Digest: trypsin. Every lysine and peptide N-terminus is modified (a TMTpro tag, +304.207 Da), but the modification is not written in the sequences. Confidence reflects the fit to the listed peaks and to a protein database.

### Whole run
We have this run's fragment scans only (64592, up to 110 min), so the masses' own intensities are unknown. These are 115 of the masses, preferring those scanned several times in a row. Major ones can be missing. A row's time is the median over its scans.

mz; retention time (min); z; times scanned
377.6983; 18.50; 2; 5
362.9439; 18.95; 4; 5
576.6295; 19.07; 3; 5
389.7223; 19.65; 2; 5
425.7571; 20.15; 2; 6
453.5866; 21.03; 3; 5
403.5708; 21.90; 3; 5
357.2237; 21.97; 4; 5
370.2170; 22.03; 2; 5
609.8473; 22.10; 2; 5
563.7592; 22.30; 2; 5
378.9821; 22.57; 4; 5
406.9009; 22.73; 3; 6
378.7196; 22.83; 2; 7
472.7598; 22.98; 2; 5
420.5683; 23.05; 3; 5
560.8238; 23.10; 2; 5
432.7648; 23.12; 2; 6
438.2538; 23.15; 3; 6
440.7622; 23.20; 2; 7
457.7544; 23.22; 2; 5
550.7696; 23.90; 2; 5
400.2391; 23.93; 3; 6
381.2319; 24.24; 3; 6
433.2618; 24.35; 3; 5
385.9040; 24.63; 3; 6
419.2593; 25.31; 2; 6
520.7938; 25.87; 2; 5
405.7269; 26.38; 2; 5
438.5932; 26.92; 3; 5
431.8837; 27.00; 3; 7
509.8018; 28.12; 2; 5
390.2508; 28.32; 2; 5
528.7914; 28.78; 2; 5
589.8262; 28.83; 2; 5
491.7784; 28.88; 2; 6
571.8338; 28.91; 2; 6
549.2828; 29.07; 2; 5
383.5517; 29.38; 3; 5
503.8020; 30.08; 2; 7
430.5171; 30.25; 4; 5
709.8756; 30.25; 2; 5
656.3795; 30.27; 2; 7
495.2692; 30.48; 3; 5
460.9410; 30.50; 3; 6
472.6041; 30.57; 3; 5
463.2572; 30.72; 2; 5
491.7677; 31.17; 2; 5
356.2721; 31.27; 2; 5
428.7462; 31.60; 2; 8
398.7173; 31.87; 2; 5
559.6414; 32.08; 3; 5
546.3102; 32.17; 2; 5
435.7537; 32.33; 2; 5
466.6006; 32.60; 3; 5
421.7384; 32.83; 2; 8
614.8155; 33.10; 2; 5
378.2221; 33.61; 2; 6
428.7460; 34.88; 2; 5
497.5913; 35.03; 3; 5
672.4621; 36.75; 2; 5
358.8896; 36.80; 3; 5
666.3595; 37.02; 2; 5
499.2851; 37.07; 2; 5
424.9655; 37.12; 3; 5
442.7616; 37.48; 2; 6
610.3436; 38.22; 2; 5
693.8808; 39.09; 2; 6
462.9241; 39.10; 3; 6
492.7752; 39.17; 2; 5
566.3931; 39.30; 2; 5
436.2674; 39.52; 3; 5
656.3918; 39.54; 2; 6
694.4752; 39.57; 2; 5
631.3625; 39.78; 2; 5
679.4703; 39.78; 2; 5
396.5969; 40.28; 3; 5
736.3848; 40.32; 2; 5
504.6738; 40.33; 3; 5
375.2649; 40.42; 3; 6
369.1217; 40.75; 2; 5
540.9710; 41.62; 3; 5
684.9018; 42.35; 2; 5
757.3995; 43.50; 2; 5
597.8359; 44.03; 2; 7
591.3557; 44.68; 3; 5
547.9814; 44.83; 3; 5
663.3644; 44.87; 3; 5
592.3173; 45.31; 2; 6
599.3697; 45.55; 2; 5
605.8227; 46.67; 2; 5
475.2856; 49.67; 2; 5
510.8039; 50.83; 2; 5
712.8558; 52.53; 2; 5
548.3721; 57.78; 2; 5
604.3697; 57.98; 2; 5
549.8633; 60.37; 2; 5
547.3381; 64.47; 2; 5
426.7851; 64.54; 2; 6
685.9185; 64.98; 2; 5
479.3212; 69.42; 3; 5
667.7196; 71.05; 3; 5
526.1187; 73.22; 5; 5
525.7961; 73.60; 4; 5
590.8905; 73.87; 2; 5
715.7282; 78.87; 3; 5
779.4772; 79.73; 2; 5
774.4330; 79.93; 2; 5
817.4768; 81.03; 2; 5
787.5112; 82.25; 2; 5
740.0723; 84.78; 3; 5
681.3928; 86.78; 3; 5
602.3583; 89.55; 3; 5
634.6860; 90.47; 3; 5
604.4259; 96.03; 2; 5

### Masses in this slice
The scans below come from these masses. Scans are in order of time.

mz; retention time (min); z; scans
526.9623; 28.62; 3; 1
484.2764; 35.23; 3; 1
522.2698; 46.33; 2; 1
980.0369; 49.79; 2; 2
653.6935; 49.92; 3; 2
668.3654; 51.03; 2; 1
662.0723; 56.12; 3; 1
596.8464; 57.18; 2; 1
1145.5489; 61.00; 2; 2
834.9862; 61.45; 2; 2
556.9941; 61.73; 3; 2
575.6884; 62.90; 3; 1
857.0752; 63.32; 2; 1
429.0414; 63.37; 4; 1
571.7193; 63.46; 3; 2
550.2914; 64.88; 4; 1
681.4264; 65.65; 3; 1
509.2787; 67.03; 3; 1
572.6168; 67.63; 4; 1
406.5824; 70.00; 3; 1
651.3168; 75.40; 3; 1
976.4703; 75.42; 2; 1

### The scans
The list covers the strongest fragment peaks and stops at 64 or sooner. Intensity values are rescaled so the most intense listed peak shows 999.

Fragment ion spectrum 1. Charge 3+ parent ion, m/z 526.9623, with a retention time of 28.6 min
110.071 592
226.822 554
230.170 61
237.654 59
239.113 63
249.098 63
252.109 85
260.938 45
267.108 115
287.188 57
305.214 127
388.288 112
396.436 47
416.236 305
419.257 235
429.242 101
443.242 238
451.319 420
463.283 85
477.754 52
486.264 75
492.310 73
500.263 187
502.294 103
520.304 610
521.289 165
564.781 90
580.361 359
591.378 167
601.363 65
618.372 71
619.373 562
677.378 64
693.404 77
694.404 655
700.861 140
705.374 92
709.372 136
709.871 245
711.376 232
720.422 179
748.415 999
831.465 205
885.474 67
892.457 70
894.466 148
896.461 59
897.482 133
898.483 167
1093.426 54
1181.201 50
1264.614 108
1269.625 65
Labelled peaks:
748.42: b4
694.40: y3
520.30: b2
110.07: imm(H)
619.37: b3
451.32: y1
580.36: y2
416.24: y4^2
443.24: b5^2
419.26: b1
831.47: y4
500.26: b6^2
720.42: a4
591.38: a3
521.29: precursor-NH3^3
305.21: cleaved tag
267.11: EH internal
502.29: b2-H2O
564.78: b7^2
252.11: HN internal
492.31: a2
885.47: b5
601.36: b3-H2O
677.38: y3-NH3
239.11: EH-CO internal
249.10: EH-H2O internal
Rank 1: NTVEHNEK
Conf.: 99%

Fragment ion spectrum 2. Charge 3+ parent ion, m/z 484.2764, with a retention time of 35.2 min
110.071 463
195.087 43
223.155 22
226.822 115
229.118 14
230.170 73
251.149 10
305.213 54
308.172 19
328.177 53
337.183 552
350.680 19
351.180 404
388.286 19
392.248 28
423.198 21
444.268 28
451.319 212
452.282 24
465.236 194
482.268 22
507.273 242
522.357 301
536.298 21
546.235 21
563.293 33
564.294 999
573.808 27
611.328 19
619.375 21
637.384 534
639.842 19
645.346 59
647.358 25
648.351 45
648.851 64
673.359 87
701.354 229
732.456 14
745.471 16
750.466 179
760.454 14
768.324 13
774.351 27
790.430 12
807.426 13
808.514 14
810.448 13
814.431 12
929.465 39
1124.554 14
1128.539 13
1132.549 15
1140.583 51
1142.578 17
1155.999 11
Labelled peaks:
564.29: b3
637.38: y3
110.07: imm(H)
351.18: b4^2
522.36: y2
507.27: b2
701.35: b4
451.32: y1
465.24: b6^2
750.47: y4
673.36: a4
305.21: cleaved tag
195.09: GH internal
929.47: b6
392.25: b1
444.27: y5^2
223.16: HI-CO internal
619.38: y3-H2O
536.30: a3
423.20: DGHI internal
308.17: GHI internal
732.46: y4-H2O
229.12: ID internal
814.43: b5
251.15: HI internal
Rank 1: SDGHIDAK
Conf.: 99%

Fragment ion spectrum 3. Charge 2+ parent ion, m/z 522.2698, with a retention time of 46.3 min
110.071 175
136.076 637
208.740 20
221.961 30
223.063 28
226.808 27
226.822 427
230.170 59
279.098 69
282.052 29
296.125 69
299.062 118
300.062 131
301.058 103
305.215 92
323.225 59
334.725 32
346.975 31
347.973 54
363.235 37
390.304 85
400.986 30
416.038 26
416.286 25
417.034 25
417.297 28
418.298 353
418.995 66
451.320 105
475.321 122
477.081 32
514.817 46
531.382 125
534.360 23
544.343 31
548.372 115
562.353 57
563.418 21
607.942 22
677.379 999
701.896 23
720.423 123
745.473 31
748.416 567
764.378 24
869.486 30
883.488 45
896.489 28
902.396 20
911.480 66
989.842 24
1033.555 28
Labelled peaks:
677.38: b4
136.08: imm(Y)
748.42: b5
418.30: b1
720.42: a5
475.32: b2
305.22: cleaved tag
390.30: a1
279.10: y2-NH3
296.13: y2
911.48: b6
562.35: b3
883.49: a6
544.34: b3-H2O
534.36: a3
Rank 1: IGSDAYN
Conf.: 98%

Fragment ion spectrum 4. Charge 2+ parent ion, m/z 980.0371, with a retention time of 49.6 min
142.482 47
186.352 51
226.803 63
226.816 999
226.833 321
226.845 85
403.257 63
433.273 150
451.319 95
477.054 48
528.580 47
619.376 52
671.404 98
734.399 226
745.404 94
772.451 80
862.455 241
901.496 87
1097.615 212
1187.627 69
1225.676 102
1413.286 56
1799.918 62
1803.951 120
Labelled peaks:
862.46: b5
734.40: b4
1097.62: y7
433.27: b1
1225.68: y8
671.40: y3
451.32: y1
901.50: y5
772.45: y4
1187.63: b8
619.38: b3
Rank 1: QSVDQPVQ[+0.9840]TGYK
Conf.: 99%

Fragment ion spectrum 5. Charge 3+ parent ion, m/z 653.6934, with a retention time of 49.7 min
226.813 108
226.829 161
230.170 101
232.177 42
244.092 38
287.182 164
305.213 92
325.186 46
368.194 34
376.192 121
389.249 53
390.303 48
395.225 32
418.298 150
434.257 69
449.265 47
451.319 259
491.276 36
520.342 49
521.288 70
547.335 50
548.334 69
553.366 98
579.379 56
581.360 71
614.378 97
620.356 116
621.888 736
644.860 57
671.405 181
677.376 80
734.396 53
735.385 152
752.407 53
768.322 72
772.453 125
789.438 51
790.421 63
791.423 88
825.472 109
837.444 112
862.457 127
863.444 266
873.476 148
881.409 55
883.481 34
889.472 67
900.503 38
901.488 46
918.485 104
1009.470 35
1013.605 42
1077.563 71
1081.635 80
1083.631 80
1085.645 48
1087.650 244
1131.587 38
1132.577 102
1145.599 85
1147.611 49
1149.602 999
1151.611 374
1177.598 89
Same neutral mass as scan 4, in a different charge state and at about the same time. A modification may sit on another residue here, which would move the fragments between the two sites. The peaks in common include that scan's y1, y3 and y4.
Labelled peaks:
863.44: b5
451.32: y1
671.41: y3
735.39: b4
772.45: y4
620.36: b3
614.38: y2
305.21: cleaved tag
521.29: b2
434.26: b1
900.50: y5
883.48: y5-NH3
Rank 1: Q[+0.9840]SVDQPVQTGYK
Conf.: 99%

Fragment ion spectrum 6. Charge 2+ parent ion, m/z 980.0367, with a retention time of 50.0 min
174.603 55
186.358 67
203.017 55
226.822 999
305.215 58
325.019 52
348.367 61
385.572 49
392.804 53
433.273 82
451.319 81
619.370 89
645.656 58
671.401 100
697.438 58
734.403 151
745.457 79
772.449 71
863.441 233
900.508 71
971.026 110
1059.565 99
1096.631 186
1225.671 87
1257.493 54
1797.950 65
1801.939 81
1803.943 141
The same neutral mass as scan 5, in a different charge state and at about the same time. A modification may sit on another residue here, which would move the fragments between the two sites. The peaks in common include scan 5's b5, y1, y3, y4 and y5.
Labelled peaks:
863.44: b5
1096.63: y7
734.40: b4
971.03: precursor-H2O^2
671.40: y3
1059.57: b7
619.37: b3
1225.67: y8
433.27: b1
451.32: y1
900.51: y5
772.45: y4
305.22: cleaved tag
Rank 1: QSVDQ[+0.9840]PVQTGYK
Conf.: 99%

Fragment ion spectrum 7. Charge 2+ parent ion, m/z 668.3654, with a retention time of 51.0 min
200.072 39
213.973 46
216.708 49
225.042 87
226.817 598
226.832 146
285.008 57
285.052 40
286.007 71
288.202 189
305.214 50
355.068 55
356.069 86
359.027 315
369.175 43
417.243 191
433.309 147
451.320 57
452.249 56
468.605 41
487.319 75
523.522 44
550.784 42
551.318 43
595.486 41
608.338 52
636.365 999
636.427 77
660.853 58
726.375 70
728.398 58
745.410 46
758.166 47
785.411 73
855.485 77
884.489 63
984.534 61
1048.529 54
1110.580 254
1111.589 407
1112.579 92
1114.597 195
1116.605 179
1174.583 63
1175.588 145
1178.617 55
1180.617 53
Labelled peaks:
636.37: precursor-CH4SO^2
417.24: y3
288.20: y2
855.49: b6-CH4SO
487.32: b2-CH4SO
785.41: y7
884.49: y8
984.53: b7-CH4SO
728.40: y6
452.25: b1
1048.53: b7
608.34: b3
305.21: cleaved tag
551.32: b2
Rank 1: M[+15.9949]VGPVDEIR
Conf.: 90%

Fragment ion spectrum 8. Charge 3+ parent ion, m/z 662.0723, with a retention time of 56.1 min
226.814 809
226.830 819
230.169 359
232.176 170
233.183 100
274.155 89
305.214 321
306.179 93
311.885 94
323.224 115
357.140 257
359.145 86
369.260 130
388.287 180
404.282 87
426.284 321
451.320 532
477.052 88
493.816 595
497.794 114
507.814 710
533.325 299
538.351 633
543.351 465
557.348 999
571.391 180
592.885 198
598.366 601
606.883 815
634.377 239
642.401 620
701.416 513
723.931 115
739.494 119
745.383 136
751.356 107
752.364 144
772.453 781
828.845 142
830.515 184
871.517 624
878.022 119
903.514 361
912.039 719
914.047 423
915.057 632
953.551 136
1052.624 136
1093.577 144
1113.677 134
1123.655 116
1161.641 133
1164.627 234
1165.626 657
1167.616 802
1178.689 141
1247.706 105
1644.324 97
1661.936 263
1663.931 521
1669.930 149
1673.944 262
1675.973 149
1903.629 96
Labelled peaks:
557.35: b4^2
606.88: b5^2
772.45: y4
507.81: b3^2
538.35: y2
871.52: y5
642.40: b6^2
598.37: b5-NH3^2
451.32: y1
701.42: y3
426.28: b2^2
305.21: cleaved tag
953.55: y6-NH3
1113.68: b4
369.26: b1^2
723.93: b7^2
1247.71: y8
Rank 1: KNYVVAYSK
Conf.: 99%

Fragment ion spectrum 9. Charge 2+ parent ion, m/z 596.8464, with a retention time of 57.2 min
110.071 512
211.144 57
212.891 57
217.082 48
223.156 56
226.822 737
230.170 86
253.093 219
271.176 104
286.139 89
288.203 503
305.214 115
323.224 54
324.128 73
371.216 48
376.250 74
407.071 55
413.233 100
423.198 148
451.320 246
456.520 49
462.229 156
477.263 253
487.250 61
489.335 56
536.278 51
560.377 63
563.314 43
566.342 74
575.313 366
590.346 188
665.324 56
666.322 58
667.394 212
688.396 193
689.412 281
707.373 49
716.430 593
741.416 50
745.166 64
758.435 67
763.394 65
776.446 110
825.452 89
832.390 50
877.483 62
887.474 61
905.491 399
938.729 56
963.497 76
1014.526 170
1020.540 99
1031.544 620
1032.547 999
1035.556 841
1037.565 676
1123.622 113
Labelled peaks:
716.43: y6
288.20: y2
905.49: b6
689.41: b4
477.26: b2
590.35: b3
305.21: cleaved tag
776.45: b5
271.18: y2-NH3
758.44: b5-H2O
887.47: b6-H2O
487.25: y4-NH3
Rank 1: GDLVSEIR
Conf.: 65%

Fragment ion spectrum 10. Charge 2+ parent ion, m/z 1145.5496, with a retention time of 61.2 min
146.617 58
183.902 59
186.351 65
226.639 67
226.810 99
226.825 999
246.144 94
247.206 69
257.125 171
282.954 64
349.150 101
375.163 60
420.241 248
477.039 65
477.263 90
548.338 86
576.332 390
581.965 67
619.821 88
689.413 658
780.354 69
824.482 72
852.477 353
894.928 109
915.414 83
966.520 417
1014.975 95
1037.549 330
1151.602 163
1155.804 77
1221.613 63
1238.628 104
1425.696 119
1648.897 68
Labelled peaks: none
Rank 1: unknown

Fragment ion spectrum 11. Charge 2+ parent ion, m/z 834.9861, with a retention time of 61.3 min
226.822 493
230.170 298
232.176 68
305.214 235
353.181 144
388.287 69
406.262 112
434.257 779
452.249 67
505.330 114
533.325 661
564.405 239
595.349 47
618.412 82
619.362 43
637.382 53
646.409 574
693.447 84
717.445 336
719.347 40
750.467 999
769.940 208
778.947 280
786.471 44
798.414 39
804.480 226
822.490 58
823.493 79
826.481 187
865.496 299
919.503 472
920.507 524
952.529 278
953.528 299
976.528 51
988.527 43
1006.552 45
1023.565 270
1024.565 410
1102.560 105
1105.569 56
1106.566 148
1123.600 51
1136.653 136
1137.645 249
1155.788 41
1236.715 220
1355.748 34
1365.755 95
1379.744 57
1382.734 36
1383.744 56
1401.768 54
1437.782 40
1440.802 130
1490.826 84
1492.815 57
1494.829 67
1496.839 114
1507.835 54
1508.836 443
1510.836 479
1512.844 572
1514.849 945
Labelled peaks:
750.47: y4
434.26: b1
533.33: b2
646.41: b3
920.51: b6 13C
919.50: b6
717.45: b4
953.53: y6 13C
865.50: y5
952.53: y6
1023.57: y7
564.41: y2
305.21: cleaved tag
804.48: b5
826.48: precursor-NH3^2
1136.65: y8
505.33: a2
406.26: a1
693.45: y3
618.41: a3
1105.57: b8
976.53: b7
786.47: b5-H2O
Rank 1: EVIASN[+0.9840]GEKL
Conf.: 99%

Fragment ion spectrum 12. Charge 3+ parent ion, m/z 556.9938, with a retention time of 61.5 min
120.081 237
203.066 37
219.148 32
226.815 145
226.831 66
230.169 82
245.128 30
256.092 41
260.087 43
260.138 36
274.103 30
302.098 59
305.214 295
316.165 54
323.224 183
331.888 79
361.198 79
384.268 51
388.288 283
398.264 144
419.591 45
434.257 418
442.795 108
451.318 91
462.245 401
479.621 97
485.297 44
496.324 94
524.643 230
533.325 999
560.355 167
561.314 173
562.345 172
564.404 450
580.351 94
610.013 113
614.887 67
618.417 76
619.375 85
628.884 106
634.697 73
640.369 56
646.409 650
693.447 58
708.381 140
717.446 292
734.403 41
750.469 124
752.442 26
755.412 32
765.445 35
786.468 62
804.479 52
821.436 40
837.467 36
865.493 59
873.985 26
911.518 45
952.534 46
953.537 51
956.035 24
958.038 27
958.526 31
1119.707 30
Same neutral mass as scan 11, at another charge and at about the same time. Shared peaks include that scan's b3, b4, b5, y2, y3, y4, y5 and y6.
Labelled peaks:
533.33: b2
646.41: b3
564.40: y2
434.26: b1
305.21: cleaved tag
717.45: b4
750.47: y4
619.38: GEK internal
618.42: a3
786.47: b5-H2O
302.10: N[+0.9840]GE internal
865.49: y5
693.45: y3
804.48: b5
953.54: y6 13C
952.53: y6
260.09: SN[+0.9840]G internal
734.40: N[+0.9840]GEK internal
256.09: ASN[+0.9840]-H2O internal
203.07: SN[+0.9840] internal
274.10: ASN[+0.9840] internal
Rank 1: EVIASN[+0.9840]GEKL
Conf.: 99%

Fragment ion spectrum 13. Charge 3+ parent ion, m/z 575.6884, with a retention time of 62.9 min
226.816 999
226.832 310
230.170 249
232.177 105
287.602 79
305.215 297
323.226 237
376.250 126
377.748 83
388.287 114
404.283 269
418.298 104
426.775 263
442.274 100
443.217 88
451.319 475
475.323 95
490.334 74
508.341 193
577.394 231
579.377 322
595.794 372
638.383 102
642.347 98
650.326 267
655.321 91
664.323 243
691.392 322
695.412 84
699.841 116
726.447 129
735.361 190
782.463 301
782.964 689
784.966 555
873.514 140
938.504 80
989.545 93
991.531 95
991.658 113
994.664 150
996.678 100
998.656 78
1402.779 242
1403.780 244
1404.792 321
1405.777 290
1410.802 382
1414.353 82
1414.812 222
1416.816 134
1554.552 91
Labelled peaks:
451.32: y1
579.38: y3
305.22: cleaved tag
426.78: b2^2
508.34: y2
873.51: y5
726.45: y4
490.33: y2-H2O
Rank 1: KDFFAGK
Conf.: 90%

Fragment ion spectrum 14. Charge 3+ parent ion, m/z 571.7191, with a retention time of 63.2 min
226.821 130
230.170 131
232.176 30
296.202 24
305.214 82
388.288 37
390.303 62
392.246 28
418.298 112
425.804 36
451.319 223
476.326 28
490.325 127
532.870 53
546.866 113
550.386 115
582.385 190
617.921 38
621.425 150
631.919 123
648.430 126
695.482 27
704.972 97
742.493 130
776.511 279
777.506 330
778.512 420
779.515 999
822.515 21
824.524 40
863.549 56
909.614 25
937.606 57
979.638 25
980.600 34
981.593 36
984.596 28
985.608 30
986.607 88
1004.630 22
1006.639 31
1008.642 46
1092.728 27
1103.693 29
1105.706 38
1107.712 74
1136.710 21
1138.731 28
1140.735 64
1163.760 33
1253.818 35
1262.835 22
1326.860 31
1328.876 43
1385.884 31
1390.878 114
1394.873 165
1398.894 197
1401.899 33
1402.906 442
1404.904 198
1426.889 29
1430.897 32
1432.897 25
Labelled peaks:
451.32: y1
582.39: b5^2
621.43: y3
490.33: b3^2
648.43: y6^2
631.92: b6^2
550.39: y2
546.87: b4^2
418.30: b1
305.21: cleaved tag
390.30: a1
863.55: y5
425.80: b2^2
1163.76: b5
1092.73: b4
979.64: b3
1262.84: b6
Rank 1: IKELAVK
Conf.: 99%

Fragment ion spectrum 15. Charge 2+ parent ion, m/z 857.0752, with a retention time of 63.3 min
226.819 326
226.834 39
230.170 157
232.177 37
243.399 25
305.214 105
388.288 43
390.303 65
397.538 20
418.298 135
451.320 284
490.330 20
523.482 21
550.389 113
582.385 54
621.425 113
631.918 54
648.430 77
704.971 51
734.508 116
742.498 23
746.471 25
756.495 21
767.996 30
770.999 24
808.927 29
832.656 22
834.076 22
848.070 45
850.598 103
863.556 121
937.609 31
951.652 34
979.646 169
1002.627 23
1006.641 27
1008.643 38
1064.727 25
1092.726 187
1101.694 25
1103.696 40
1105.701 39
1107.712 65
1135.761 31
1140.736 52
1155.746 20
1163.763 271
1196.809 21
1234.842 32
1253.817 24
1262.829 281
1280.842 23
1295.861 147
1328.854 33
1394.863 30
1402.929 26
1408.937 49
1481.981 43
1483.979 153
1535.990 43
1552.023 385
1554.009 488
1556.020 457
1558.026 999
Same neutral mass as scan 14, at another charge and at about the same time. Recurring here: that scan's b5^2, b6, b6^2, y1, y2, y3, y5 and y6^2.
Labelled peaks:
451.32: y1
1262.83: b6
1163.76: b5
1092.73: b4
979.65: b3
1295.86: y6
418.30: b1
863.56: y5
734.51: y4
550.39: y2
621.43: y3
305.21: cleaved tag
850.60: b2
648.43: y6^2
390.30: a1
631.92: b6^2
582.39: b5^2
848.07: precursor-H2O^2
951.65: a3
1234.84: a6
1135.76: a5
1064.73: a4
746.47: KELA internal
Rank 1: IKELAVK
Conf.: 99%

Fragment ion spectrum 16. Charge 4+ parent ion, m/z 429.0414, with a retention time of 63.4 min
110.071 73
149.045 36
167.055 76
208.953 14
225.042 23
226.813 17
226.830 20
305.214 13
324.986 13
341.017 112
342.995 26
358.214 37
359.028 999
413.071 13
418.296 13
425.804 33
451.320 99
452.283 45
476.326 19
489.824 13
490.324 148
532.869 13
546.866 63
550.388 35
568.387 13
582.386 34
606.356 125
The same neutral mass as scan 15, in a different charge state and at about the same time. Shared peaks include scan 15's b1, b5^2, y1 and y2.
Labelled peaks:
490.32: b3^2
451.32: y1
546.87: b4^2
550.39: y2
582.39: b5^2
425.80: b2^2
305.21: cleaved tag
418.30: b1
Rank 1: IKELAVK
Conf.: 99%

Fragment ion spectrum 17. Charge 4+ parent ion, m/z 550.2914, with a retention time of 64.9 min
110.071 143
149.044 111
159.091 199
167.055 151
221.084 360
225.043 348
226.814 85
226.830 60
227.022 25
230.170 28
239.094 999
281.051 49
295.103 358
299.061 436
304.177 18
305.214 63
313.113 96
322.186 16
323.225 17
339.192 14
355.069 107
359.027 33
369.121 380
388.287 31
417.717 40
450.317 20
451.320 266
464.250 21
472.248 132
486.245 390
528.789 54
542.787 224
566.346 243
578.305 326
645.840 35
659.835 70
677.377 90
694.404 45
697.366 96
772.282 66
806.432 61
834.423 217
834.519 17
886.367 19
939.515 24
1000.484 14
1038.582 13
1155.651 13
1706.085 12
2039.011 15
Labelled peaks:
486.25: b5^2
578.31: b7^2
451.32: y1
566.35: y2
542.79: b6^2
834.42: b4
159.09: imm(W)
110.07: imm(H)
697.37: b3
677.38: y3-NH3
659.84: b8^2
305.21: cleaved tag
806.43: a4
694.40: y3
417.72: b4^2
322.19: HLA internal
339.19: y3-NH3^2
Rank 1: MNFHHLAYWQDK
Conf.: 99%

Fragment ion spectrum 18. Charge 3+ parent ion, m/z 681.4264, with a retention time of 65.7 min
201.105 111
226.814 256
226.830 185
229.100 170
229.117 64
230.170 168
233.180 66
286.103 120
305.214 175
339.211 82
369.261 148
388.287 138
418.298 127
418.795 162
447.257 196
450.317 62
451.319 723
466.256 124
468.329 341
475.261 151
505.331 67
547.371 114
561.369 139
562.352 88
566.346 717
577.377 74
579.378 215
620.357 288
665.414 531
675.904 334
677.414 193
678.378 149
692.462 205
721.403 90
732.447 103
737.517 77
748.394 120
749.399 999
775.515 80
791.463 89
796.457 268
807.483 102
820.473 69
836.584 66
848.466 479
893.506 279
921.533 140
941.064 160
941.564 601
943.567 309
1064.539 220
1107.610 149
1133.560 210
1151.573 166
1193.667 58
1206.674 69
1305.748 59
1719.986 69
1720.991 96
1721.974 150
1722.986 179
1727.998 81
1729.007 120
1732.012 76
Labelled peaks:
451.32: y1
468.33: b3^2
675.90: b6^2
579.38: y2
692.46: y3
305.21: cleaved tag
418.80: b2^2
1107.61: y6
369.26: b1^2
921.53: y5
561.37: b4^2
732.45: b7^2
807.48: y4
562.35: y2-NH3
737.52: b1
1206.67: y7
836.58: b2
1305.75: y8
Rank 1: KVVWNDLQK
Conf.: 99%
Looks chimeric with: LSDEVTDSPMVDK (3+), giving b2 505.33, y2 566.35, b3 620.36, y3 665.41, b4 749.40, y4 796.46, b5 848.47, y5 893.51, b7 1064.54, b8 1151.57

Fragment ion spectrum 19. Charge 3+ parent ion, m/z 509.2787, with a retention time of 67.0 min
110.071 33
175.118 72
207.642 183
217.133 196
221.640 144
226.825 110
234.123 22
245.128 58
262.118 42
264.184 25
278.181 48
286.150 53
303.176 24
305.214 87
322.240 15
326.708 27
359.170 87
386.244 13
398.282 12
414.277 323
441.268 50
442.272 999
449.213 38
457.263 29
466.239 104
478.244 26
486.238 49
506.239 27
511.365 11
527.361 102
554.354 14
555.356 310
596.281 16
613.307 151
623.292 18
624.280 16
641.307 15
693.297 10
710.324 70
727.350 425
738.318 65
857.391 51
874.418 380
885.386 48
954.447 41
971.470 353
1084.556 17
Labelled peaks:
442.27: b1
727.35: y5
874.42: y6
971.47: y7
414.28: a1
555.36: b2
217.13: PF-CO internal
613.31: y4
221.64: b1^2
466.24: y3
527.36: a2
305.21: cleaved tag
359.17: PFN internal
175.12: y1
710.32: y5-NH3
245.13: PF internal
286.15: y2-NH3
857.39: y6-NH3
486.24: y7^2
278.18: b2^2
262.12: FN internal
954.45: y7-NH3
449.21: y3-NH3
110.07: imm(H)
457.26: b5^2
506.24: PFNF internal
326.71: b3^2
303.18: y2
234.12: FN-CO internal
1084.56: y8
596.28: y4-NH3
Rank 1: HLPFNFYQR
Conf.: 99%

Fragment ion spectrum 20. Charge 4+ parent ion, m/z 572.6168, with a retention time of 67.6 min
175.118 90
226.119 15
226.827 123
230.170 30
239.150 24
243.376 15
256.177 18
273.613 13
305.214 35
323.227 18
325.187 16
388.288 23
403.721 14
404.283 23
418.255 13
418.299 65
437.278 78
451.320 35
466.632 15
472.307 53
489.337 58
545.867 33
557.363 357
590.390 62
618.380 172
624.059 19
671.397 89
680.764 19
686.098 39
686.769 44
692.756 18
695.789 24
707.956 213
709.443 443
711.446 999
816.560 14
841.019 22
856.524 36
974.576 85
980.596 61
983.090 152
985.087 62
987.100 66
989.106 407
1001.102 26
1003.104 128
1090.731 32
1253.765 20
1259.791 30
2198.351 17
Labelled peaks:
557.36: y12^3
707.96: y10^2
618.38: b3
175.12: y1
671.40: b10^2
437.28: b5^2
418.30: b1
590.39: a3
489.34: b2
472.31: y10^3
856.52: b5-NH3
305.21: cleaved tag
545.87: y7^2
1090.73: y7
841.02: b13^2
624.06: y14^3
325.19: PQV internal
816.56: y4-NH3
Rank 1: IAEVRPQVSGIILKR
Conf.: 99%

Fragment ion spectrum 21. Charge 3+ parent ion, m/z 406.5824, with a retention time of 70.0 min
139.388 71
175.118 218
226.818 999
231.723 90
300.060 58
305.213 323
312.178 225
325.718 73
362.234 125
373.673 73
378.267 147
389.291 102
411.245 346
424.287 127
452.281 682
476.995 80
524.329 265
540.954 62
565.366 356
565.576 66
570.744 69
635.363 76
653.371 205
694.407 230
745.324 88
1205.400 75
Labelled peaks:
452.28: b1
565.37: b2
411.25: y3
305.21: cleaved tag
524.33: y4
694.41: b3
312.18: y2
175.12: y1
653.37: y5
424.29: a1
635.36: y5-H2O
Rank 1: FLELVHR
Conf.: 99%

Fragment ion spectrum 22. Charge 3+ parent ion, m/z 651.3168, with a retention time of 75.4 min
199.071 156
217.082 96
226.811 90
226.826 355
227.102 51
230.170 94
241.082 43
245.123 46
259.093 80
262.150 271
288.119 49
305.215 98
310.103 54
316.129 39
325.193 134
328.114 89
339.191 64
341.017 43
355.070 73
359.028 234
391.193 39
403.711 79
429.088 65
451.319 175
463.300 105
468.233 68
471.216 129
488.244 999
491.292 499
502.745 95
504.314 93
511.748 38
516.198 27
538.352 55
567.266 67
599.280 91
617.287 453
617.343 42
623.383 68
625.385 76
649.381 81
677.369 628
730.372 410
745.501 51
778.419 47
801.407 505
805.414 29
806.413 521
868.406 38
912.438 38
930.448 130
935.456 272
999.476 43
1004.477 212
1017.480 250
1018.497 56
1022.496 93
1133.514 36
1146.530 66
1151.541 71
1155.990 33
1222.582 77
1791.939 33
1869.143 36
Labelled peaks:
488.24: y4
677.37: b2
806.41: b3
801.41: y7
491.29: b1
617.29: y5
730.37: y6
935.46: b4
262.15: y2
1017.48: y9
1004.48: b5-H2O
199.07: ES-H2O internal
930.45: y8
471.22: y4-NH3
463.30: a1
305.22: cleaved tag
217.08: ES internal
1022.50: b5
599.28: y5-H2O
649.38: a2
259.09: EE internal
1151.54: b6
1146.53: y10
227.10: EP internal
288.12: SEA internal
778.42: a3
245.12: y2-NH3
241.08: EE-H2O internal
999.48: y9-H2O
391.19: y3
316.13: WE internal
912.44: y8-H2O
1133.51: b6-H2O
Rank 1: WWEESEALEPESR
Conf.: 99%

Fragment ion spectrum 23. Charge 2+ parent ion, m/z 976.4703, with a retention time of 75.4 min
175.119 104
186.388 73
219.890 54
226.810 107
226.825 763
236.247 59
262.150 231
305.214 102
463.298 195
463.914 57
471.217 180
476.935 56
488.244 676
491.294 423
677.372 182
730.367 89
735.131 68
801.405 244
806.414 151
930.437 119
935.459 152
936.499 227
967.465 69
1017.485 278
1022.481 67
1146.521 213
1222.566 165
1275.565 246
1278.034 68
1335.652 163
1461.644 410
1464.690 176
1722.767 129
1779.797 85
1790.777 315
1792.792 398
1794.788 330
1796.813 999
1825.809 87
Same neutral mass as scan 22, in a different charge state and at about the same time. Recurring here: that scan's b5, y2, y4, y6, y7, y8, y9 and y10.
Labelled peaks:
488.24: y4
491.29: b1
1461.64: y12
1017.49: y9
1275.57: y11
801.41: y7
262.15: y2
1146.52: y10
463.30: a1
677.37: b2
471.22: y4-NH3
1464.69: b9
1222.57: b7
1335.65: b8
935.46: b4
806.41: b3
930.44: y8
175.12: y1
305.21: cleaved tag
730.37: y6
967.47: precursor-H2O^2
1022.48: b5
Rank 1: WWEESEALEPESR
Conf.: 99%

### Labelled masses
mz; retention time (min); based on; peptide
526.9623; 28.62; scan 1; NTVEHNEK
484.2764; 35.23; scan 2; SDGHIDAK
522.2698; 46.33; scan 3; IGSDAYN
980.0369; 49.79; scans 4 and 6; QSVDQ[+0.9840]PVQTGYK
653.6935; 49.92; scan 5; Q[+0.9840]SVDQPVQTGYK
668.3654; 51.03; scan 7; M[+15.9949]VGPVDEIR
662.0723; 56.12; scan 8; KNYVVAYSK
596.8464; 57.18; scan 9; GDLVSEIR (uncertain)
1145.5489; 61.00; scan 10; not assigned
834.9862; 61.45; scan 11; EVIASN[+0.9840]GEKL
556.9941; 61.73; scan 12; EVIASN[+0.9840]GEKL
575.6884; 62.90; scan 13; KDFFAGK
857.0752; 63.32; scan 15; IKELAVK
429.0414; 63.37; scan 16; IKELAVK
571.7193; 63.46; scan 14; IKELAVK
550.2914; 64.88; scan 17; MNFHHLAYWQDK
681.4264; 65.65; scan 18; KVVWNDLQK
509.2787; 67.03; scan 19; HLPFNFYQR
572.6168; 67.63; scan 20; IAEVRPQVSGIILKR
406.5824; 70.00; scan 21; FLELVHR
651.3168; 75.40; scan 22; WWEESEALEPESR
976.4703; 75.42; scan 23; WWEESEALEPESR